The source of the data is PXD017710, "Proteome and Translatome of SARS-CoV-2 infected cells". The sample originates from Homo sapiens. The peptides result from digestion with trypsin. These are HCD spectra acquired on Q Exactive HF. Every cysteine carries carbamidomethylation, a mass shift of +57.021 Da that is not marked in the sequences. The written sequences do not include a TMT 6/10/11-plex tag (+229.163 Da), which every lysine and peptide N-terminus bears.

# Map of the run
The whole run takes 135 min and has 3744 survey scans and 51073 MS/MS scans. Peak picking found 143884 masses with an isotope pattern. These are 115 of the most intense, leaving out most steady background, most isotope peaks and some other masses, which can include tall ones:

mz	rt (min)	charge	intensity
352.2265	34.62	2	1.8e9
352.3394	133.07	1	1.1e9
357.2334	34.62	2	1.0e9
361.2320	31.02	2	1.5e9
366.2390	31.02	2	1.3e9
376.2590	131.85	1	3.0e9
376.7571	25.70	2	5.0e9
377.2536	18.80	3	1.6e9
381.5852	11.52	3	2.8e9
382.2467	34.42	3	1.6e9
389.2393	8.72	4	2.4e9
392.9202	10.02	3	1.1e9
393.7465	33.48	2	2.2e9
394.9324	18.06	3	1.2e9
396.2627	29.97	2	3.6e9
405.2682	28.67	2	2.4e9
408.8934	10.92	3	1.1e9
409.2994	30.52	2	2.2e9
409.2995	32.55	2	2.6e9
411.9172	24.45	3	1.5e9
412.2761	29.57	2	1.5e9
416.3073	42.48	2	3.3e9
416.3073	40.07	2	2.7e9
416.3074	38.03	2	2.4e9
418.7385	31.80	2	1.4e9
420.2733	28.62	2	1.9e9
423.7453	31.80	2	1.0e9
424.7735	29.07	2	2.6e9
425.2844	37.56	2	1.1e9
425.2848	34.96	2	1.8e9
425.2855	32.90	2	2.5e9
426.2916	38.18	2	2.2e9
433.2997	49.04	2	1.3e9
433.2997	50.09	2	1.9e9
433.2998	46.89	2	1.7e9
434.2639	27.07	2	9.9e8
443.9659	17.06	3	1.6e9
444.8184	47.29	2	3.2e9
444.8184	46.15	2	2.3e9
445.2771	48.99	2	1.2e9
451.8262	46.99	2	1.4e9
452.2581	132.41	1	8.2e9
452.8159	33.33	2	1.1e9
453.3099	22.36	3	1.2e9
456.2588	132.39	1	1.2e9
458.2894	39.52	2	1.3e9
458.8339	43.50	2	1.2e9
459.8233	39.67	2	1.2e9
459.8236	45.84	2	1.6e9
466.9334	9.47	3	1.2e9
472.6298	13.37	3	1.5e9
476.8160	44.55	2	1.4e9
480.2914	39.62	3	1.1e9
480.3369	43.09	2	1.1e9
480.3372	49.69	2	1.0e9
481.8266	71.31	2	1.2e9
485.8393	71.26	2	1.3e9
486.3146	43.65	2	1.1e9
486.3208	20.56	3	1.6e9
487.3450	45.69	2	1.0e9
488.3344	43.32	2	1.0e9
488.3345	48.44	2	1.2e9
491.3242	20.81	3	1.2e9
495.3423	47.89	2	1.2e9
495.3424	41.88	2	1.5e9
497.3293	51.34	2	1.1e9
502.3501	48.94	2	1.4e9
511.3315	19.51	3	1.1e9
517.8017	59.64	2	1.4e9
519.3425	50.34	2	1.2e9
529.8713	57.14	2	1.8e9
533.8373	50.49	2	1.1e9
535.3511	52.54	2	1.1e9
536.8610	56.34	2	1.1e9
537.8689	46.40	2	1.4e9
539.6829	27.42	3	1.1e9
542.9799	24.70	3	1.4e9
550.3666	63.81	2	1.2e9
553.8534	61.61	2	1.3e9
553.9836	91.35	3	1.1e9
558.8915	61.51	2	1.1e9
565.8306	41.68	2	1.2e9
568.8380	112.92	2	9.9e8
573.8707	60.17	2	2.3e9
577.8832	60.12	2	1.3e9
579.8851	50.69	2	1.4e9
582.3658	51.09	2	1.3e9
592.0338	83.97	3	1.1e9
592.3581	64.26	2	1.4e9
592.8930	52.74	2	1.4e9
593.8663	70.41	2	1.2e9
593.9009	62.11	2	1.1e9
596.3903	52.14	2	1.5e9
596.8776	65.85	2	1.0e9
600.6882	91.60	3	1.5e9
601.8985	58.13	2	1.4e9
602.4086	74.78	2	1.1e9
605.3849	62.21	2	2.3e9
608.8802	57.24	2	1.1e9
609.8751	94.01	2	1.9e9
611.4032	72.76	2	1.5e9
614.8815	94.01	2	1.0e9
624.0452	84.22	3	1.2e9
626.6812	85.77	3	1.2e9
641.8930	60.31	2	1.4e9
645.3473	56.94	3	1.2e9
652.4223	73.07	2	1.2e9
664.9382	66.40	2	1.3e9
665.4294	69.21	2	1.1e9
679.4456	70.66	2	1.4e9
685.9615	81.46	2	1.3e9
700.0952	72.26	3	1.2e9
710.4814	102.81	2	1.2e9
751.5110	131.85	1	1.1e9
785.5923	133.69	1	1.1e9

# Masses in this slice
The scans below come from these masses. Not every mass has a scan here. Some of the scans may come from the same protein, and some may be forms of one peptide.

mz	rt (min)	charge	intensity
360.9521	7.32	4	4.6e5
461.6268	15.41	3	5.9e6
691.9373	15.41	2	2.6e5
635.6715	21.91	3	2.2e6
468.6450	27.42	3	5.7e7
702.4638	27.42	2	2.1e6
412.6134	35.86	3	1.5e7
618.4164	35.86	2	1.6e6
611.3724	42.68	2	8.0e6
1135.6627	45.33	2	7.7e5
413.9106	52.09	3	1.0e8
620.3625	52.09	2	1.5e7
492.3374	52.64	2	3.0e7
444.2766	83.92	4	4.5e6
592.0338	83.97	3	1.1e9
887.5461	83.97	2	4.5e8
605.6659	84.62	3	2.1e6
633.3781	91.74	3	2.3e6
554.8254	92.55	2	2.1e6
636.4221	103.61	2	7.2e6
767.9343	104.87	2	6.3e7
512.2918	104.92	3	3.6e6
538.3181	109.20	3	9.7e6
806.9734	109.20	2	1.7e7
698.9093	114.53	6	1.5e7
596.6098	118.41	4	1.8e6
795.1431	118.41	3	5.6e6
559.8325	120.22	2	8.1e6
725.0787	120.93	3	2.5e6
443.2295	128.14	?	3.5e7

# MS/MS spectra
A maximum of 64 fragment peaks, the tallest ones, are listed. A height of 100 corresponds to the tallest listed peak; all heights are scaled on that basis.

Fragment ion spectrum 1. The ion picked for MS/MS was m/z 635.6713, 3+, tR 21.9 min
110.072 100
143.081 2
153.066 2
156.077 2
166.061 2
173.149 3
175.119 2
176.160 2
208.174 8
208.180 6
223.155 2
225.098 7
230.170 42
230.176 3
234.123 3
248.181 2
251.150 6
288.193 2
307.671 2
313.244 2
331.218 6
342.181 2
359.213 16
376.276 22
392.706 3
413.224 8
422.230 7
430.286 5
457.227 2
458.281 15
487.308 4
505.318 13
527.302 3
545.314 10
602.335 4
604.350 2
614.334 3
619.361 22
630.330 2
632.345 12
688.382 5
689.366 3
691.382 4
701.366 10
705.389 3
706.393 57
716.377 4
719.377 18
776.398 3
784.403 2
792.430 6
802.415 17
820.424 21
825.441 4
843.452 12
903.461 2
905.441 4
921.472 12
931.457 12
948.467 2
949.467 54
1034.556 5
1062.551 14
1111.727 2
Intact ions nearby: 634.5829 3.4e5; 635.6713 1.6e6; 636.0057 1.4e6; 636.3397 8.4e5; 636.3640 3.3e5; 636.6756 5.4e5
Sequences that fit:
1. EVSSSTELHSNEK (0.99)
From: 1-phosphatidylinositol 4,5-bisphosphate phosphodiesterase gamma-1 (PLCG1, P19174)
Peak identities: y1 376.28, y2 505.32, y3 619.36, y4 706.39, y5 843.45, y5^2 422.23, b1 359.21, b2 458.28, b3 545.31, b4 632.35, b5 719.38, b6 820.42, b7 949.47, b8 1062.55, y2-H2O 487.31, y3-NH3 602.34, y4-H2O 688.38, y4-NH3 689.37, y5-H2O 825.44, y5-H2O^2 413.22, b3-H2O 527.30, b4-H2O 614.33, b5-H2O 701.37, b6-H2O 802.42, b7-H2O 931.46, a1 331.22, a2 430.29, a4 604.35, a5 691.38, a6 792.43, a7 921.47, a8 1034.56, internal-LH-CO 223.16, internal-HS 225.10, internal-LH 251.15, Imm-H 110.07, cleaved tag 230.17

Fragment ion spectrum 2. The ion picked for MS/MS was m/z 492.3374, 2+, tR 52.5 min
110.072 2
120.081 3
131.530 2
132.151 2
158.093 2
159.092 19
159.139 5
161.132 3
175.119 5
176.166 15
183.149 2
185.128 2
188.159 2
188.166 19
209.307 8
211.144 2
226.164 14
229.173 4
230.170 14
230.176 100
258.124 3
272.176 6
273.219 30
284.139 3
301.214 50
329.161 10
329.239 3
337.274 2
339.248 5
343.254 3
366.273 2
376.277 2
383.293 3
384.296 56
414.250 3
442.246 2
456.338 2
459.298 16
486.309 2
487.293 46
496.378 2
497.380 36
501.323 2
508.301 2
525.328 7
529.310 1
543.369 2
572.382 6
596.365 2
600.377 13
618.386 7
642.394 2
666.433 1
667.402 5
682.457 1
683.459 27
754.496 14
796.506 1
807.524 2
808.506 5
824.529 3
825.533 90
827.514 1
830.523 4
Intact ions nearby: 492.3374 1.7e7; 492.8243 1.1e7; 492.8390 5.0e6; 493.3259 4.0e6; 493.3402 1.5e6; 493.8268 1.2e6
Sequences that fit: unknown

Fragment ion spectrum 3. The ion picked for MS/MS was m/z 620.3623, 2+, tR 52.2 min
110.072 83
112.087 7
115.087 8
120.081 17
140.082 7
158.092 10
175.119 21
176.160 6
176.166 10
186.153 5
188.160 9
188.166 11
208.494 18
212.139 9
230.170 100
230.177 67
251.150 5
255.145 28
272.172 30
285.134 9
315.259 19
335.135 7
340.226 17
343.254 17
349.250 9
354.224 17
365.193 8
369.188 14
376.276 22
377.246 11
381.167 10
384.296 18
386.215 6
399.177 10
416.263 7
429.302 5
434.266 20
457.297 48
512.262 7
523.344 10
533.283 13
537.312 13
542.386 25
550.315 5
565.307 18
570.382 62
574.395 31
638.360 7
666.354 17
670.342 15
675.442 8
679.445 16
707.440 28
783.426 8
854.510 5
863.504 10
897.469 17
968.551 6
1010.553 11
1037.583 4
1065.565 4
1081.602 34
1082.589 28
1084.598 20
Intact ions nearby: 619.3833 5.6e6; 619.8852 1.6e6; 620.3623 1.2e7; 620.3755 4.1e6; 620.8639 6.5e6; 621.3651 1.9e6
Sequences that fit:
1. LNLHFNPR (0.99)
From: Galectin-2 (LGALS2, P05162)
Peak identities: y1 175.12, y2 272.17, y3 386.22, y4 533.28, y5 670.34, y6 783.43, y7 897.47, b1 343.25, b2 457.30, b3 570.38, b4 707.44, b4^2 354.22, b5 854.51, b6 968.55, y1-NH3 158.09, y2-NH3 255.15, y3-NH3 369.19, a1 315.26, a2 429.30, a3 542.39, a4 679.45, internal-LH 251.15, internal-HF 285.13, internal-NLH 365.19, internal-HFN 399.18, internal-NLHF 512.26, Imm-H 110.07, Imm-R-NH3 112.09, Imm-F 120.08, cleaved tag 230.17

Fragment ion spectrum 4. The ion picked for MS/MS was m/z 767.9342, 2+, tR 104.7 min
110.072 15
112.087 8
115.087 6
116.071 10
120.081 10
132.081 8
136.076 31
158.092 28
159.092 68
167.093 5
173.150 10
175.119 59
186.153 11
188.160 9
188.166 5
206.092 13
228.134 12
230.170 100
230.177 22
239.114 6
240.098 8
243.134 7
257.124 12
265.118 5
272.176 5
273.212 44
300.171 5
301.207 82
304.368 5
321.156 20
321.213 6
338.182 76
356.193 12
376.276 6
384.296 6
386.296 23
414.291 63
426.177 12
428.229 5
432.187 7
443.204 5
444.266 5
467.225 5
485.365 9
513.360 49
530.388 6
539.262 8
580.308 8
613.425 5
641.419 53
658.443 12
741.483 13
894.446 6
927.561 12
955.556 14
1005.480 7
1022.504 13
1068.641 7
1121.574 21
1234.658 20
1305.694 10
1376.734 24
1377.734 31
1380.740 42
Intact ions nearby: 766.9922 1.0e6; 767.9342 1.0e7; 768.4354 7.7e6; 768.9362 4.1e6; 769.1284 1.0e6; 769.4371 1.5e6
Sequences that fit:
1. AIVQQWLEYR (0.99)
From: Eukaryotic translation elongation factor 1 epsilon-1 (EEF1E1, O43324)
Peak identities: y1 175.12, y2 338.18, y3 467.23, y4 580.31, y6 894.45, y7 1022.50, y8 1121.57, y9 1234.66, b1 301.21, b2 414.29, b3 513.36, b4 641.42, b6 955.56, b7 1068.64, y1-NH3 158.09, y2-NH3 321.16, y7-NH3 1005.48, a1 273.21, a2 386.30, a3 485.37, a4 613.43, a6 927.56, internal-VQ 228.13, internal-LE 243.13, internal-QQ 257.12, internal-WL-CO 272.18, internal-WL 300.17, internal-VQQ 356.19, internal-QWL 428.23, internal-QQW 443.20, Imm-R-NH3 112.09, Imm-Y 136.08, Imm-W 159.09, cleaved tag 230.17

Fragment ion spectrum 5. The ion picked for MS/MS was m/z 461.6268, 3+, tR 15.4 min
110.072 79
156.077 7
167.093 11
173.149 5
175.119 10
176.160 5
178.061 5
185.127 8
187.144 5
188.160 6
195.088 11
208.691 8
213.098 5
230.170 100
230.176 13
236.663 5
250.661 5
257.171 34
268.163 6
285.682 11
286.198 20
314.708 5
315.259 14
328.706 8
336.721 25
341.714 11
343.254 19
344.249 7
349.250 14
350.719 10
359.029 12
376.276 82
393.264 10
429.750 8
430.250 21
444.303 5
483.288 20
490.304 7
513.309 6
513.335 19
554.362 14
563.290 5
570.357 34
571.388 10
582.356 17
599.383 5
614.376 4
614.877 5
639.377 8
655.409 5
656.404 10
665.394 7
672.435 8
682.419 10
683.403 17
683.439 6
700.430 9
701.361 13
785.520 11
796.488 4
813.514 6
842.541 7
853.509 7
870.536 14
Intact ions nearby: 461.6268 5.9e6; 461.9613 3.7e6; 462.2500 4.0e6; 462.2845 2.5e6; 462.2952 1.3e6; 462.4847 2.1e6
Sequences that fit:
1. RGGVTLGHK (0.99)
From: Sorbitol dehydrogenase (SORD, Q00796)
Peak identities: y1 376.28, y2 513.34, y2^2 257.17, y3 570.36, y3^2 285.68, y4 683.44, b3^2 250.66, b4 599.38, b5 700.43, b5^2 350.72, b6 813.51, b7 870.54, b3-NH3 483.29, b4-NH3 582.36, b5-H2O 682.42, b5-NH3 683.40, b5-H2O^2 341.71, b6-NH3 796.49, b7-NH3 853.51, a4 571.39, a5 672.44, a6 785.52, a7 842.54, internal-GH-CO 167.09, internal-GH 195.09, Imm-H 110.07, cleaved tag 230.17

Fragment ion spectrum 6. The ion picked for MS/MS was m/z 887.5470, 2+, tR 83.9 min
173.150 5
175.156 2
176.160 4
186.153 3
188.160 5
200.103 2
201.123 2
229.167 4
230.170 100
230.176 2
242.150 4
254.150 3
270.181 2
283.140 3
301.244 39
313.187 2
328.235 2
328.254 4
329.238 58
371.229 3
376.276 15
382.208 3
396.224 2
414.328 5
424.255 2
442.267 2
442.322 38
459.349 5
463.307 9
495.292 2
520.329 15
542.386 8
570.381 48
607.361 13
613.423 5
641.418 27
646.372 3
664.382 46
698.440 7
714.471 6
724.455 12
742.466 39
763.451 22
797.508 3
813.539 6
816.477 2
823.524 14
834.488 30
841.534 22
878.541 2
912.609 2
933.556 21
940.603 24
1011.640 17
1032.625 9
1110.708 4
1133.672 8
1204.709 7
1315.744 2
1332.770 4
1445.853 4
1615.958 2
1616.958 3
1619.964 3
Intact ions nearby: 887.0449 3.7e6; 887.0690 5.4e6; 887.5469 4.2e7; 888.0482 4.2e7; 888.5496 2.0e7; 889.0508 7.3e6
Sequences that fit:
1. VLQATVVAVGSGSK (0.99)
From: 10 kDa heat shock protein, mitochondrial (HSPE1, P61604)
Peak identities: y1 376.28, y2 463.31, y3 520.33, y4 607.36, y5 664.38, y6 763.45, y7 834.49, y8 933.56, y9 1032.63, y10 1133.67, y11 1204.71, y12 1332.77, y13 1445.85, b1 329.24, b2 442.32, b3 570.38, b4 641.42, b5 742.47, b6 841.53, b7 940.60, b8 1011.64, b9 1110.71, y5-H2O 646.37, y7-H2O 816.48, y12-NH3 1315.74, b5-H2O 724.46, b6-H2O 823.52, a1 301.24, a2 414.33, a3 542.39, a4 613.42, a5 714.47, a6 813.54, a7 912.61, precursor-H2O^2 878.54, internal-QA 200.10, internal-TV 201.12, internal-LQ 242.15, internal-VVA 270.18, internal-LQA 313.19, internal-ATVV 371.23, cleaved tag 230.17

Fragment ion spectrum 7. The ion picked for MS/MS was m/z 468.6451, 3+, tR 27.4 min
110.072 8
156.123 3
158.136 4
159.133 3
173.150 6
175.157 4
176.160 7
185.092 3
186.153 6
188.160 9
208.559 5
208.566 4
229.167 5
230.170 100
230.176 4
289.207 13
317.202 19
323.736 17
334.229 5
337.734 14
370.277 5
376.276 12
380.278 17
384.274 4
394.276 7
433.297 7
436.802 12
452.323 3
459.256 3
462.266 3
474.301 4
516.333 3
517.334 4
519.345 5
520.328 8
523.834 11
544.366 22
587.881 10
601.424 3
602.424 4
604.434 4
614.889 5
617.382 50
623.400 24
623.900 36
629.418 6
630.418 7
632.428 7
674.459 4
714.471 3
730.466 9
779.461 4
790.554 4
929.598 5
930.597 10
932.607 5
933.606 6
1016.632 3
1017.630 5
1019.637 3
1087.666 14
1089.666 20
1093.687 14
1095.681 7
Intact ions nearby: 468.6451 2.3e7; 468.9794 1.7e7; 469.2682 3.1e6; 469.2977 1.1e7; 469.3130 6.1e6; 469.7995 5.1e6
Sequences that fit:
1. SKLPSGK (0.99)
From: Cytoplasmic dynein 1 light intermediate chain 2 (DYNC1LI2, O43237)
Peak identities: y1 376.28, y2 433.30, y3 520.33, y4 617.38, y5 730.47, y6^2 544.37, b1 317.20, b2 674.46, b2^2 337.73, b3^2 394.28, a1 289.21, cleaved tag 230.17

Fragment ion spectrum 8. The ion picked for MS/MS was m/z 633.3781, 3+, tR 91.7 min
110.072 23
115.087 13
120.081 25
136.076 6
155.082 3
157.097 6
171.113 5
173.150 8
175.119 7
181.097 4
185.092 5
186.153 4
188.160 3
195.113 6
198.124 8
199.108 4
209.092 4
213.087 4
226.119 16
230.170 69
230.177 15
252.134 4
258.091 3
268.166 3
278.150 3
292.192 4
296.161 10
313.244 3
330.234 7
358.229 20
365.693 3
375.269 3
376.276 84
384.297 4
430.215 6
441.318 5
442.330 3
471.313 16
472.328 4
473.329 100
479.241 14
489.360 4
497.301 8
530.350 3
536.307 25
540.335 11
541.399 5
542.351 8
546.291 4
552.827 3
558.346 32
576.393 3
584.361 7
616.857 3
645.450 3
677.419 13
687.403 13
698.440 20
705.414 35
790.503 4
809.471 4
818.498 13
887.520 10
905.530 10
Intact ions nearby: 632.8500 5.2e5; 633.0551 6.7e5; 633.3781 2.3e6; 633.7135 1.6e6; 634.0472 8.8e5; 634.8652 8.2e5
Sequences that fit:
1. QLSFISPPTPQPK (0.99)
From: U4/U6 small nuclear ribonucleoprotein Prp3 (PRPF3, O43395)
Peak identities: y1 376.28, y2 473.33, y4 698.44, y7^2 497.30, b1 358.23, b2 471.31, b3 558.35, b4 705.41, b5 818.50, b6 905.53, y3-NH3 584.36, b3-H2O 540.34, b4-H2O 687.40, b6-H2O 887.52, a1 330.23, a3 530.35, a4 677.42, a5 790.50, internal-SP-CO 157.10, internal-PT-CO 171.11, internal-PT-H2O 181.10, internal-SP 185.09, internal-PP 195.11, internal-PQ-CO 198.12, internal-PT 199.11, internal-PQ 226.12, internal-PPT-H2O 278.15, internal-PPT 296.16, Imm-F 120.08, cleaved tag 230.17

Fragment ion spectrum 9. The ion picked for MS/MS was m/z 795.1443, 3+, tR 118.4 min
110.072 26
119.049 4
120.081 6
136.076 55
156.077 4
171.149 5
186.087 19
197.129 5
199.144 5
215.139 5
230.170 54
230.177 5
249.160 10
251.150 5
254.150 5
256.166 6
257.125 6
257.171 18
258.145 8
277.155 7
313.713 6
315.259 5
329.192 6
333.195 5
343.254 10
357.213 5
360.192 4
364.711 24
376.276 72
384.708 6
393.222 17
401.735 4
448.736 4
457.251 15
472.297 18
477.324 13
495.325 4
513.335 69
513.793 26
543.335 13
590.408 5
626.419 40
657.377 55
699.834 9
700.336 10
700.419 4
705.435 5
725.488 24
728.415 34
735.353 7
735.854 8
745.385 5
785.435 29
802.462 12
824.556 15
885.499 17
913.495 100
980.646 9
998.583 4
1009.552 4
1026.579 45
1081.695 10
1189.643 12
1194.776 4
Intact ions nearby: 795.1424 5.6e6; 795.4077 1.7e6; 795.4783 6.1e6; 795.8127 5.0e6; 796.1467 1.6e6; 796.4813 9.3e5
Sequences that fit:
1. IEANAGQLYLTGVVVLHK (0.99)
From: U4/U6 small nuclear ribonucleoprotein Prp3 (PRPF3, O43395)
Peak identities: y1 376.28, y2 513.34, y2^2 257.17, y3 626.42, y3^2 313.71, y4 725.49, y5 824.56, y7 980.65, y8 1081.70, y9 1194.78, b1 343.25, b2 472.30, b3 543.34, b4 657.38, b5 728.42, b6 785.44, b7 913.50, b8 1026.58, b9 1189.64, y2-H2O 495.33, b8-NH3 1009.55, a1 315.26, a5 700.42, a7 885.50, a8 998.58, internal-VV-CO 171.15, internal-AN 186.09, internal-LT-H2O 197.13, internal-VV 199.14, internal-LT 215.14, internal-LY-CO 249.16, internal-LH 251.15, internal-GVV 256.17, internal-ANA 257.13, internal-TGV 258.15, internal-LY 277.16, internal-TGVV 357.21, Imm-H 110.07, Imm-Y 136.08, cleaved tag 230.17

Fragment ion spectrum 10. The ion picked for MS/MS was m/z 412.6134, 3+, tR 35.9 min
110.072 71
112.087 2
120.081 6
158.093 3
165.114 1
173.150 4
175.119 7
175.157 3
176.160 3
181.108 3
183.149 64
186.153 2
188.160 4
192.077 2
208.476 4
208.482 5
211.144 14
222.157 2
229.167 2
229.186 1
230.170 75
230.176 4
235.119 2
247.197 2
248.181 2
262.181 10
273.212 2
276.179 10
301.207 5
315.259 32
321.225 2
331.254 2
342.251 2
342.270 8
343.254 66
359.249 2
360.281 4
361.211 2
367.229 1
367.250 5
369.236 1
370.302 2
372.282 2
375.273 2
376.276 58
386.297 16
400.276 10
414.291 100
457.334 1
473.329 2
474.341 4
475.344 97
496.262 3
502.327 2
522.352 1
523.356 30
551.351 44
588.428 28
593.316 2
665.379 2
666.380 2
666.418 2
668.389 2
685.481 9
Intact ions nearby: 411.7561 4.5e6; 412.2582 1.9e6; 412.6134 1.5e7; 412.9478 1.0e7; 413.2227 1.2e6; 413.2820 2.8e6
Sequences that fit:
1. IAHPIVK (0.99)
From: Protein FAM76B (FAM76B, Q5HYJ3)
Peak identities: y1 376.28, y2 475.34, y3 588.43, y4 685.48, y4^3 229.17, b1 343.25, b2 414.29, b3 551.35, b3^2 276.18, y1-NH3 359.25, y2-H2O 457.33, a1 315.26, a2 386.30, a3 523.36, internal-PI-CO 183.15, internal-PI 211.14, internal-HP 235.12, Imm-H 110.07, cleaved tag 230.17

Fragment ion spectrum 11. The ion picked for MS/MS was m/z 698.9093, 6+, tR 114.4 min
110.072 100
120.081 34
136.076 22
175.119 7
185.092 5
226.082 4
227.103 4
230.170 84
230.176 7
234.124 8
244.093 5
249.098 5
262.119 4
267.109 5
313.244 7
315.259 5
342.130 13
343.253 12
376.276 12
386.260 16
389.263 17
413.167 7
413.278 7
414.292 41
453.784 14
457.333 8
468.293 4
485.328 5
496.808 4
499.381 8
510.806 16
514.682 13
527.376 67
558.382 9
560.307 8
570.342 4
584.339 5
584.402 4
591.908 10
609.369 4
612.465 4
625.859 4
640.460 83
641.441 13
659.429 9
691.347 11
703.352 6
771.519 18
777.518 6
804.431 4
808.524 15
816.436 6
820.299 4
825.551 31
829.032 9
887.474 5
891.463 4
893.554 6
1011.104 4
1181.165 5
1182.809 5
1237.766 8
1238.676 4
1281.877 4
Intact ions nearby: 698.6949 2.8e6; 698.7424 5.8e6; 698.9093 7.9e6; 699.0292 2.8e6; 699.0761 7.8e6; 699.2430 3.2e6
Sequences that fit:
1. IAILHENFTTVKPEDAYEDFIVKPPVRK with an M+2 precursor (0.99)
From: Cytoplasmic dynein 1 light intermediate chain 2 (DYNC1LI2, O43237)
Peak identities: y1 376.28, y5 825.55, y5^2 413.28, y6 1182.81, y6^2 591.91, y7 1281.88, y7^2 641.44, y9^2 771.52, y9^3 514.68, y10^2 829.03, y11^2 893.55, y16^2 1181.17, b1 343.25, b2 414.29, b3 527.38, b4 640.46, b5 777.52, b5^2 389.26, b6^2 453.78, b7^2 510.81, b8^2 584.34, b12^3 609.37, y5-NH3 808.52, b9-H2O^2 625.86, a1 315.26, a3 499.38, a4 612.47, internal-EN-H2O 226.08, internal-PE 227.10, internal-NF-CO 234.12, internal-EN 244.09, internal-HE-H2O 249.10, internal-NF 262.12, internal-HE 267.11, internal-PED 342.13, internal-PEDA 413.17, internal-VK 457.33, internal-TVK 558.38, internal-TTVK 659.43, Imm-H 110.07, Imm-F 120.08, Imm-Y 136.08, cleaved tag 230.17

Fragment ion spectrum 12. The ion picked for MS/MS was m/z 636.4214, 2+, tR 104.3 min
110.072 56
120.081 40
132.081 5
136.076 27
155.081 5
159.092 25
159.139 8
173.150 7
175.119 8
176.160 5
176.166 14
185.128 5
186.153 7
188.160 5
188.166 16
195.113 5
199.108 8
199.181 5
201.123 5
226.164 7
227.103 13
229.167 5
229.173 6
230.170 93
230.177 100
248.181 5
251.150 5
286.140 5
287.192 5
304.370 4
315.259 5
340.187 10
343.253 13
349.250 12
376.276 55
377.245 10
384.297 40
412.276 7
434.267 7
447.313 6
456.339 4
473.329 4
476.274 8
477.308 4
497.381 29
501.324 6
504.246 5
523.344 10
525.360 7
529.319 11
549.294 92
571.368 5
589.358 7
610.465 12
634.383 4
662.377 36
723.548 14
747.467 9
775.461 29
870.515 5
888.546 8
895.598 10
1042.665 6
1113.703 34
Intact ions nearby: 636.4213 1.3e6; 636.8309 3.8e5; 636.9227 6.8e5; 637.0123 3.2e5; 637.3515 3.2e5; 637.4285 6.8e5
Sequences that fit: none found

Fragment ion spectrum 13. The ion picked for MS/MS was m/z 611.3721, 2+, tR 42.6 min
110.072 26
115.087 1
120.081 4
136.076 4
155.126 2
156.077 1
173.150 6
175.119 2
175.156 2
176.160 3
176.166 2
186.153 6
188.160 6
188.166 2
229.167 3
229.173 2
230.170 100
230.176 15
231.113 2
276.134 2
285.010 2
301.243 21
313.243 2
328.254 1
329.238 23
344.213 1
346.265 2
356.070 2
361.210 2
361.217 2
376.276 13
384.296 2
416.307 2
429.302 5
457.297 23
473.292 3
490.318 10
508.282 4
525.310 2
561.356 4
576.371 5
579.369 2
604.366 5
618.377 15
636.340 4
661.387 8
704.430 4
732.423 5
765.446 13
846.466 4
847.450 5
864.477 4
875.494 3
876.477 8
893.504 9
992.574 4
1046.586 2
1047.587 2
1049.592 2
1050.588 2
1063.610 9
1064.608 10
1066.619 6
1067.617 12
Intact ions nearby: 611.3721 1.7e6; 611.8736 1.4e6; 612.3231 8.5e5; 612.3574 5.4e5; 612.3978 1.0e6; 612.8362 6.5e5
Sequences that fit:
1. VQFGANK (0.99)
From: Ubiquitin-conjugating enzyme E2 Q1 (UBE2Q1, Q7Z7E8) (or a close relative)
Peak identities: y1 376.28, y2 490.32, y3 561.36, y4 618.38, y5 765.45, y6 893.50, b1 329.24, b2 457.30, b3 604.37, b4 661.39, b5 732.42, b6 846.47, y2-NH3 473.29, y6-NH3 876.48, a1 301.24, a2 429.30, a3 576.37, a5 704.43, internal-FGA 276.13, Imm-F 120.08, cleaved tag 230.17

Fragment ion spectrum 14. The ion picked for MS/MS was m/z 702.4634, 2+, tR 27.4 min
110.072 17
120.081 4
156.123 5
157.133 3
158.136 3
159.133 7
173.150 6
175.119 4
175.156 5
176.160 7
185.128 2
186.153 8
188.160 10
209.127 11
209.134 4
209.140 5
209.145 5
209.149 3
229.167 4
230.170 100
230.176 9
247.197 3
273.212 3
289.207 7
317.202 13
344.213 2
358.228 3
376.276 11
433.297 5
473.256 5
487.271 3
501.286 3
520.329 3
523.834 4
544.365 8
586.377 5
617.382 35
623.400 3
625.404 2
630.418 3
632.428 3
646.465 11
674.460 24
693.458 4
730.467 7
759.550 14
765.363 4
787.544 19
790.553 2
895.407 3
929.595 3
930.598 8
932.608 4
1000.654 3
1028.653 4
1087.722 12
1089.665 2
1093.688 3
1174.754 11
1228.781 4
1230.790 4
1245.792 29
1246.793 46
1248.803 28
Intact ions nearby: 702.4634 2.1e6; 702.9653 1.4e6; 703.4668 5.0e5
Same neutral mass as scan 7, in a different charge state and at about the same time. Shared peaks include that scan's b1, b2, y1, y2, y3, y4, y5 and y6^2.
Sequences that fit:
1. SKLPSGK (0.98)
From: Cytoplasmic dynein 1 light intermediate chain 2 (DYNC1LI2, O43237)
Peak identities: y1 376.28, y2 433.30, y3 520.33, y4 617.38, y5 730.47, y6 1087.72, y6^2 544.37, b1 317.20, b2 674.46, b3 787.54, b6 1028.65, a1 289.21, a2 646.47, a3 759.55, a6 1000.65, precursor-H2O^2 693.46, cleaved tag 230.17

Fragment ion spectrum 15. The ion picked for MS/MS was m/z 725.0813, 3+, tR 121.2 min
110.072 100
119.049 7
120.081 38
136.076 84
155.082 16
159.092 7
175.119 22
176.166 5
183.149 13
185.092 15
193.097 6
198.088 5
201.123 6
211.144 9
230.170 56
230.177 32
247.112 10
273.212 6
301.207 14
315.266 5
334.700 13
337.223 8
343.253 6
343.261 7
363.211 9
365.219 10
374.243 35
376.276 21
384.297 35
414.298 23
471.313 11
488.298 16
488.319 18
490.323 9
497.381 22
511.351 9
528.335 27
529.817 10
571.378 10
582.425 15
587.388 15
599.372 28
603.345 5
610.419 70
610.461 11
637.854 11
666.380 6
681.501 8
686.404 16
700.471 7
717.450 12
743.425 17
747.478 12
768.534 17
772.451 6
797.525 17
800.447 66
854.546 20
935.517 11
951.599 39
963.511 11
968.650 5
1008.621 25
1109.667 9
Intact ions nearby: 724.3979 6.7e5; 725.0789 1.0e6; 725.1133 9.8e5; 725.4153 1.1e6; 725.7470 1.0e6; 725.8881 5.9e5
Sequences that fit:
1. ALGGASGGYTTGPGPLVSLLR (0.99)
From: 2-amino-3-ketobutyrate coenzyme A ligase, mitochondrial (GCAT, O75600)
Peak identities: y1 175.12, y4 488.32, y5 587.39, y6 700.47, y7 797.53, y8 854.55, y9 951.60, y10 1008.62, y11 1109.67, b1 301.21, b3 471.31, b4 528.34, b5 599.37, b6 686.40, b7 743.43, b8 800.45, b9 963.51, a1 273.21, a5 571.38, a8 772.45, a9 935.52, internal-PGPL 365.22, Imm-Y 136.08, cleaved tag 230.17

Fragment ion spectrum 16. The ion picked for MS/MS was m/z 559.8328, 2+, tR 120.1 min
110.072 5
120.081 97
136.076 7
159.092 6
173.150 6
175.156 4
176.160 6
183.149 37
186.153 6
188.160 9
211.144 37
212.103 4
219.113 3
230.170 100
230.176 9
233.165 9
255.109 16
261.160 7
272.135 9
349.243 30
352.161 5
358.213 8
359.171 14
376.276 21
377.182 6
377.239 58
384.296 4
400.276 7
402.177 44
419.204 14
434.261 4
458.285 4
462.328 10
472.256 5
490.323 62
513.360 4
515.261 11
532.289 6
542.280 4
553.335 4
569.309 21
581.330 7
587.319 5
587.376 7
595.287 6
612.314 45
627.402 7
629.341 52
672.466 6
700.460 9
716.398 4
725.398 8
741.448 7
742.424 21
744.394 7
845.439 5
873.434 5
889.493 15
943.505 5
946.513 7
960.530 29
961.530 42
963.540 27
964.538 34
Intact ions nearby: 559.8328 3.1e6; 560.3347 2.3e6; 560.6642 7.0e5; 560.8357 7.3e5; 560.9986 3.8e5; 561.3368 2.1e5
Sequences that fit:
1. FLPLFD(-h2o)R (0.85)
2. other (0.15)
From: 10 kDa heat shock protein, mitochondrial (HSPE1, P61604)
Peak identities: y2 272.14, y3 419.20, y4 532.29, y5 629.34, y6 742.42, b1 377.24, b2 490.32, b3 587.38, b4 700.46, y2-NH3 255.11, y3-NH3 402.18, y4-NH3 515.26, y5-NH3 612.31, y6-NH3 725.40, a1 349.24, a2 462.33, a4 672.47, internal-LP-CO 183.15, internal-LP 211.14, internal-LF-CO 233.17, internal-LF 261.16, internal-PLF 358.21, Imm-F 120.08, cleaved tag 230.17

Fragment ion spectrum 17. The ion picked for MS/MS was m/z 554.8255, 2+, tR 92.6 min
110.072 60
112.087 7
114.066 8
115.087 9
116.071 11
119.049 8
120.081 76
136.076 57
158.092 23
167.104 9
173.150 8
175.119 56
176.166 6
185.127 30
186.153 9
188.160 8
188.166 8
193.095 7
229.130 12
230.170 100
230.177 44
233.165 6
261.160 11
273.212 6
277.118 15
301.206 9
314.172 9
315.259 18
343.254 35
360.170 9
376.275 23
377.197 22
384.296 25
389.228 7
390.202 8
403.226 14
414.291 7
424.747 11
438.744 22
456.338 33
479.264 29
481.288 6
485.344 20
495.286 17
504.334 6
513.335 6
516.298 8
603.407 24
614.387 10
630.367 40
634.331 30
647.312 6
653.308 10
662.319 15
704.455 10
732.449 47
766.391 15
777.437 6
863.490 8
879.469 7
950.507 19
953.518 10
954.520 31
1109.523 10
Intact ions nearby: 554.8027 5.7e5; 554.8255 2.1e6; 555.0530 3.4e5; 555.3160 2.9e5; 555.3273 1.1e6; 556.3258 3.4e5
Sequences that fit:
1. LLFEMAR (0.99)
From: Katanin p60 ATPase-containing subunit A1 (KATNA1, O75449) (or a close relative)
Peak identities: y1 175.12, y3 377.20, y5 653.31, y6 766.39, b1 343.25, b2 456.34, b3 603.41, b4 732.45, b5 863.49, y1-NH3 158.09, y2-NH3 229.13, y3-NH3 360.17, a1 315.26, a4 704.46, internal-LFE 390.20, Imm-R-NH3 112.09, Imm-F 120.08, cleaved tag 230.17

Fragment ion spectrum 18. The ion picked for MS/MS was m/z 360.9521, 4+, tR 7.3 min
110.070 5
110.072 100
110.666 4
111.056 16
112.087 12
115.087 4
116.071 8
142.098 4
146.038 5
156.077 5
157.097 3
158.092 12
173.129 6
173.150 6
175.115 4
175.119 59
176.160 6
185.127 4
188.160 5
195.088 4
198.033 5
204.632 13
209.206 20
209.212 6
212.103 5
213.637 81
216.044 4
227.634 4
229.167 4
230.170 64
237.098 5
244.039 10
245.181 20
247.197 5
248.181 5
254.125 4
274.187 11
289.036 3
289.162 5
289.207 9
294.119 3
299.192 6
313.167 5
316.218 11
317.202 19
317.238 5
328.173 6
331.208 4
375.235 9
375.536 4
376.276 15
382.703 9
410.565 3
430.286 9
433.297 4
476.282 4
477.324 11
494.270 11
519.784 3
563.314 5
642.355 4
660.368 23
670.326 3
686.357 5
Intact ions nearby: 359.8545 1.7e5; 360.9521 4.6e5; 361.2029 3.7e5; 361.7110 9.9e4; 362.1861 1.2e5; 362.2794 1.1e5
Sequences that fit:
1. SHGNRPSTTVR (0.99)
From: Katanin p60 ATPase-containing subunit A1 (KATNA1, O75449)
Peak identities: y1 175.12, y2 274.19, y3 375.24, y4 476.28, y5 563.31, y6 660.37, y9^2 494.27, y10^3 375.54, b1 317.20, b2^2 227.63, b4^2 313.17, y1-NH3 158.09, y6-H2O 642.36, b5-NH3^2 382.70, a1 289.21, internal-GNR 328.17, Imm-H 110.07, Imm-R-NH3 112.09, cleaved tag 230.17

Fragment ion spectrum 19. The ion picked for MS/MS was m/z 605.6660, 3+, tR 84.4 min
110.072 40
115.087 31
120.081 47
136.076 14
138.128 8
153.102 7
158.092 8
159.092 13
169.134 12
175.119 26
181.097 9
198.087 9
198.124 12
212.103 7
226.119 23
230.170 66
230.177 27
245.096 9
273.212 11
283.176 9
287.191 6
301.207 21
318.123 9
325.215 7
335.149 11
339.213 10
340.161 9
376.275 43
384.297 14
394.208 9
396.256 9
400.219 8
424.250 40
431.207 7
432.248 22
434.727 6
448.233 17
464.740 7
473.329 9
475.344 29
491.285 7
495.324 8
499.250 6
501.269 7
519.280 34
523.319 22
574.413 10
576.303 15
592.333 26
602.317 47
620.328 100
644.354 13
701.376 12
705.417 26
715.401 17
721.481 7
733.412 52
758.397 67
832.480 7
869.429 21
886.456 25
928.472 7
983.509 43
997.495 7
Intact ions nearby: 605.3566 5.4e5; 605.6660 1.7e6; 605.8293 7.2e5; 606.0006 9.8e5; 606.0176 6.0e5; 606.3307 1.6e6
Sequences that fit:
1. AMSTLVPQGGPVLCR (0.99)
From: Metastasis-associated protein MTA2 (MTA2, O94776)
Peak identities: y1 175.12, y2 335.15, y3 448.23, y5 644.35, y6 701.38, y7 758.40, y8 886.46, y9 983.51, b1 301.21, b2 432.25, b3 519.28, b4 620.33, b5 733.41, b6 832.48, y1-NH3 158.09, y2-NH3 318.12, y3-NH3 431.21, y8-NH3 869.43, b3-H2O 501.27, b4-H2O 602.32, b5-H2O 715.40, a1 273.21, a3 491.29, a4 592.33, a5 705.42, internal-PQ-CO 198.12, internal-GGP 212.10, internal-PQ 226.12, internal-PQGG 340.16, cleaved tag 230.17

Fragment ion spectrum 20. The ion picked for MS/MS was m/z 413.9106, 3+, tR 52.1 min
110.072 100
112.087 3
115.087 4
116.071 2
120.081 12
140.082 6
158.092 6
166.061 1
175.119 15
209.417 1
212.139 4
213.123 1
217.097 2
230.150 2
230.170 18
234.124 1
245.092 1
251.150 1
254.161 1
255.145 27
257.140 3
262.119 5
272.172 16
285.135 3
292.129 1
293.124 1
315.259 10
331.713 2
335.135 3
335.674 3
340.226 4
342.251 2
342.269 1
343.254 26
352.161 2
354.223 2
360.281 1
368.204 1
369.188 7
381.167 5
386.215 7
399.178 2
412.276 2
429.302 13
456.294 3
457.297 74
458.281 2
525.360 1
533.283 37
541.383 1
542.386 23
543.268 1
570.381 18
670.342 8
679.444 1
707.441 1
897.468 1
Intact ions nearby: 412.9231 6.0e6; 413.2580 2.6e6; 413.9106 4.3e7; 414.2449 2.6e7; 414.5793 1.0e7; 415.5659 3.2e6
Same neutral mass as scan 3, in a different charge state and at about the same time. Shared peaks include scan 3's b4, b4^2, y1, y2, y3, y4, y5 and y7.
Sequences that fit:
1. LNLHFNPR (0.99)
From: Galectin-2 (LGALS2, P05162)
Peak identities: y1 175.12, y2 272.17, y3 386.22, y4 533.28, y5 670.34, y5^2 335.67, y7 897.47, b1 343.25, b2 457.30, b3 570.38, b4 707.44, b4^2 354.22, y1-NH3 158.09, y2-H2O 254.16, y2-NH3 255.15, y3-H2O 368.20, y3-NH3 369.19, a1 315.26, a2 429.30, a3 542.39, a4 679.44, internal-FN-CO 234.12, internal-LH 251.15, internal-HF-CO 257.14, internal-FN 262.12, internal-HF 285.14, internal-HFN 399.18, Imm-H 110.07, Imm-R-NH3 112.09, Imm-F 120.08, cleaved tag 230.17

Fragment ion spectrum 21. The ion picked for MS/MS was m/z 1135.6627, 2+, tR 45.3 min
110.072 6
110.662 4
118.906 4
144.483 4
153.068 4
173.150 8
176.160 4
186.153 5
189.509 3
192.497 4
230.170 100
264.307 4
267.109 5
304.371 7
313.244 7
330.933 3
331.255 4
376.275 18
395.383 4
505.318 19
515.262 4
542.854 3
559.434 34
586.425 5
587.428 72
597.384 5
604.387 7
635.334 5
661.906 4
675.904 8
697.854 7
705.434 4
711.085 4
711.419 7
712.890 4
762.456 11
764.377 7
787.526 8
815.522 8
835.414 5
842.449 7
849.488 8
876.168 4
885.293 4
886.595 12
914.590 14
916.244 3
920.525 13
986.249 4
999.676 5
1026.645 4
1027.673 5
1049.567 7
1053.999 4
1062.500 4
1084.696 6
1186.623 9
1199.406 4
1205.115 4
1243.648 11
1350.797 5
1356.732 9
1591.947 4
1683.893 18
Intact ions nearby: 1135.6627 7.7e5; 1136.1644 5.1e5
Sequences that fit:
1. KPMVLGHEASGTVEK (0.99)
From: Sorbitol dehydrogenase (SORD, Q00796)
Peak identities: y1 376.28, y2 505.32, y3 604.39, y4 705.43, y5 762.46, y6 849.49, y7 920.53, y8 1049.57, y9 1186.62, y10 1243.65, y11 1356.73, y14 1683.89, y14^2 842.45, b1 587.43, b3 815.52, b4 914.59, b5 1027.67, b6 1084.70, b8 1350.80, b8^2 675.90, b9^2 711.42, a1 559.43, a3 787.53, a4 886.60, a5 999.68, internal-HE 267.11, internal-PMVLGH 635.33, Imm-H 110.07, cleaved tag 230.17

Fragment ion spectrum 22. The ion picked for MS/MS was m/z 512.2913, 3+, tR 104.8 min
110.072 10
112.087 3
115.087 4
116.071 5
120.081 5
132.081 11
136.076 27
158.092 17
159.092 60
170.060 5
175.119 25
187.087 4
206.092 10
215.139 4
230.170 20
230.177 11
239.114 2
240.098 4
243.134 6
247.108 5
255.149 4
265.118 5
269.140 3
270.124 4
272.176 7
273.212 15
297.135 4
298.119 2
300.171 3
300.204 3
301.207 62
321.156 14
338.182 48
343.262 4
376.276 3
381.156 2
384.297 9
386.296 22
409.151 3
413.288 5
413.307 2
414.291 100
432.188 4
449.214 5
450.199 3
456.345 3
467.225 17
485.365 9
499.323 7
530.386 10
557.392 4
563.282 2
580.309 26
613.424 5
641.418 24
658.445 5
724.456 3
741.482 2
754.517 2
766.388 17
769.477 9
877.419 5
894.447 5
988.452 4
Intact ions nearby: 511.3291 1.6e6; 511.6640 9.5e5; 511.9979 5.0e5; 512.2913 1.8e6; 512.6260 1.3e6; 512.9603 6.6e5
The same neutral mass as scan 4, at another charge and at about the same time. The peaks in common include that scan's b1, b2, b4, y1, y2, y3, y4 and y6.
Sequences that fit:
1. AIVQQWLEYR (0.99)
From: Eukaryotic translation elongation factor 1 epsilon-1 (EEF1E1, O43324)
Peak identities: y1 175.12, y2 338.18, y3 467.23, y4 580.31, y5 766.39, y6 894.45, b1 301.21, b2 414.29, b4 641.42, b5 769.48, y1-NH3 158.09, y2-NH3 321.16, y3-H2O 449.21, y3-NH3 450.20, y4-NH3 563.28, y6-NH3 877.42, a1 273.21, a2 386.30, a3 485.37, a4 613.42, a5 741.48, internal-LE-CO 215.14, internal-LE 243.13, internal-WL-CO 272.18, internal-WL 300.17, Imm-R-NH3 112.09, Imm-Y 136.08, Imm-W 159.09, cleaved tag 230.17

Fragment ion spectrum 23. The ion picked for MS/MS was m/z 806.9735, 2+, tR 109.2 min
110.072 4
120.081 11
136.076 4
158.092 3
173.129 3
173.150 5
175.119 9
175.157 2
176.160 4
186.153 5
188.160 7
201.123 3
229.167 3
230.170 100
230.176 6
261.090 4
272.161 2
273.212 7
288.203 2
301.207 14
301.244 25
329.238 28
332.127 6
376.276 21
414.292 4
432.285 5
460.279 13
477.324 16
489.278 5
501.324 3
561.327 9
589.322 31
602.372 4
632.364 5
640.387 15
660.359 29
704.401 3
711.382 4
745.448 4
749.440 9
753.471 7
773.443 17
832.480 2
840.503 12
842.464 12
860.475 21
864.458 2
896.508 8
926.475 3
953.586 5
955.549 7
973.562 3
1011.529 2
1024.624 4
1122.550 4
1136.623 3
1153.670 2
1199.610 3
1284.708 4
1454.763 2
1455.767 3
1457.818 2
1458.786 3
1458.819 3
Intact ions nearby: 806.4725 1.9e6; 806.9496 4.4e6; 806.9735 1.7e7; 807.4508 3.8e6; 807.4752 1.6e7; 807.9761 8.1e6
Sequences that fit:
1. VMEALSLYTK (0.99)
From: Signal transducing adapter molecule 1 (STAM, Q92783)
Peak identities: y1 376.28, y2 477.32, y3 640.39, y4 753.47, y5 840.50, y6 953.59, y7 1024.62, y8 1153.67, y9 1284.71, b1 329.24, b2 460.28, b3 589.32, b4 660.36, b5 773.44, b6 860.48, b7 973.56, b8 1136.62, b6-H2O 842.46, b7-H2O 955.55, a1 301.24, a2 432.29, a3 561.33, a4 632.36, a5 745.45, a6 832.48, internal-LS-CO 173.13, internal-LS 201.12, internal-ME 261.09, internal-ALS 272.16, internal-MEA 332.13, Imm-Y 136.08, cleaved tag 230.17

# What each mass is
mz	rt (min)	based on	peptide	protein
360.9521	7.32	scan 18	SHGNRPSTTVR	KATNA1
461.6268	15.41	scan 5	RGGVTLGHK	SORD
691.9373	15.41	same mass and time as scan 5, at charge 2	RGGVTLGHK	SORD
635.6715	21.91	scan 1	EVSSSTELHSNEK	PLCG1
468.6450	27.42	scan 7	SKLPSGK	DYNC1LI2
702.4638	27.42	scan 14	SKLPSGK	DYNC1LI2
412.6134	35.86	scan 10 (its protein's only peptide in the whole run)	IAHPIVK	FAM76B (rests on one peptide)
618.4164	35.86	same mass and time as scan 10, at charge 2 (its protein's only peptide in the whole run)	IAHPIVK	FAM76B (rests on one peptide)
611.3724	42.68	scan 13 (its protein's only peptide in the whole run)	VQFGANK	UBE2Q1 (or a close relative) (rests on one peptide)
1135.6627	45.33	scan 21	KPMVLGHEASGTVEK	SORD
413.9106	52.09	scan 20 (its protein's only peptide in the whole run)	LNLHFNPR	LGALS2 (rests on one peptide)
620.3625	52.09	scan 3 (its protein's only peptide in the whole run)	LNLHFNPR	LGALS2 (rests on one peptide)
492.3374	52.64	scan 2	no label	-
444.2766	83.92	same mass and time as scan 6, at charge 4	VLQATVVAVGSGSK	HSPE1
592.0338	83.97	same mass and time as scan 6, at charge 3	VLQATVVAVGSGSK	HSPE1
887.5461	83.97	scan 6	VLQATVVAVGSGSK	HSPE1
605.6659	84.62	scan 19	AMSTLVPQGGPVLCR	MTA2
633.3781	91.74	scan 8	QLSFISPPTPQPK	PRPF3
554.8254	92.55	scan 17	LLFEMAR	KATNA1 (or a close relative)
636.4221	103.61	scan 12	no label	-
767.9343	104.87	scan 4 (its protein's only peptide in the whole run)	AIVQQWLEYR	EEF1E1 (rests on one peptide)
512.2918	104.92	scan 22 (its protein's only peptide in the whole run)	AIVQQWLEYR	EEF1E1 (rests on one peptide)
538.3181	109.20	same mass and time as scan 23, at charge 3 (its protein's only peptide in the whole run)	VMEALSLYTK	STAM (rests on one peptide)
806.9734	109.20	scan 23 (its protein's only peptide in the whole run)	VMEALSLYTK	STAM (rests on one peptide)
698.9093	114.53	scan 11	IAILHENFTTVKPEDAYEDFIVKPPVRK with an M+2 precursor	DYNC1LI2
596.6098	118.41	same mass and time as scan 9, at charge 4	IEANAGQLYLTGVVVLHK	PRPF3
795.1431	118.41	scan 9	IEANAGQLYLTGVVVLHK	PRPF3
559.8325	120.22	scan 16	FLPLFD(-h2o)R	HSPE1
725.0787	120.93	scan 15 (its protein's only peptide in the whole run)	ALGGASGGYTTGPGPLVSLLR	GCAT (rests on one peptide)
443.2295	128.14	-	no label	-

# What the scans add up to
- Scans 5 and 21: 2 peptides of Sorbitol dehydrogenase (SORD, Q00796). These scans cover residues 64-78 and 167-175 of its 357 residues.
- Scans 6 and 16: 2 peptides of 10 kDa heat shock protein, mitochondrial (HSPE1, P61604). These scans cover residues 9-15 and 41-54 of its 102 residues.
- Scans 7, 11 and 14: 2 peptides of Cytoplasmic dynein 1 light intermediate chain 2 (DYNC1LI2, O43237). These scans cover residues 49-55 and 320-347 of its 492 residues.
- Scans 8 and 9: 2 peptides of U4/U6 small nuclear ribonucleoprotein Prp3 (PRPF3, O43395). These scans cover residues 159-171 and 560-577 of its 683 residues.
- Scans 17 and 18: 2 peptides of Katanin p60 ATPase-containing subunit A1 (KATNA1, O75449). These scans cover residues 125-135 and 292-298 of its 491 residues. 1 of the peptides could also come from a close relative.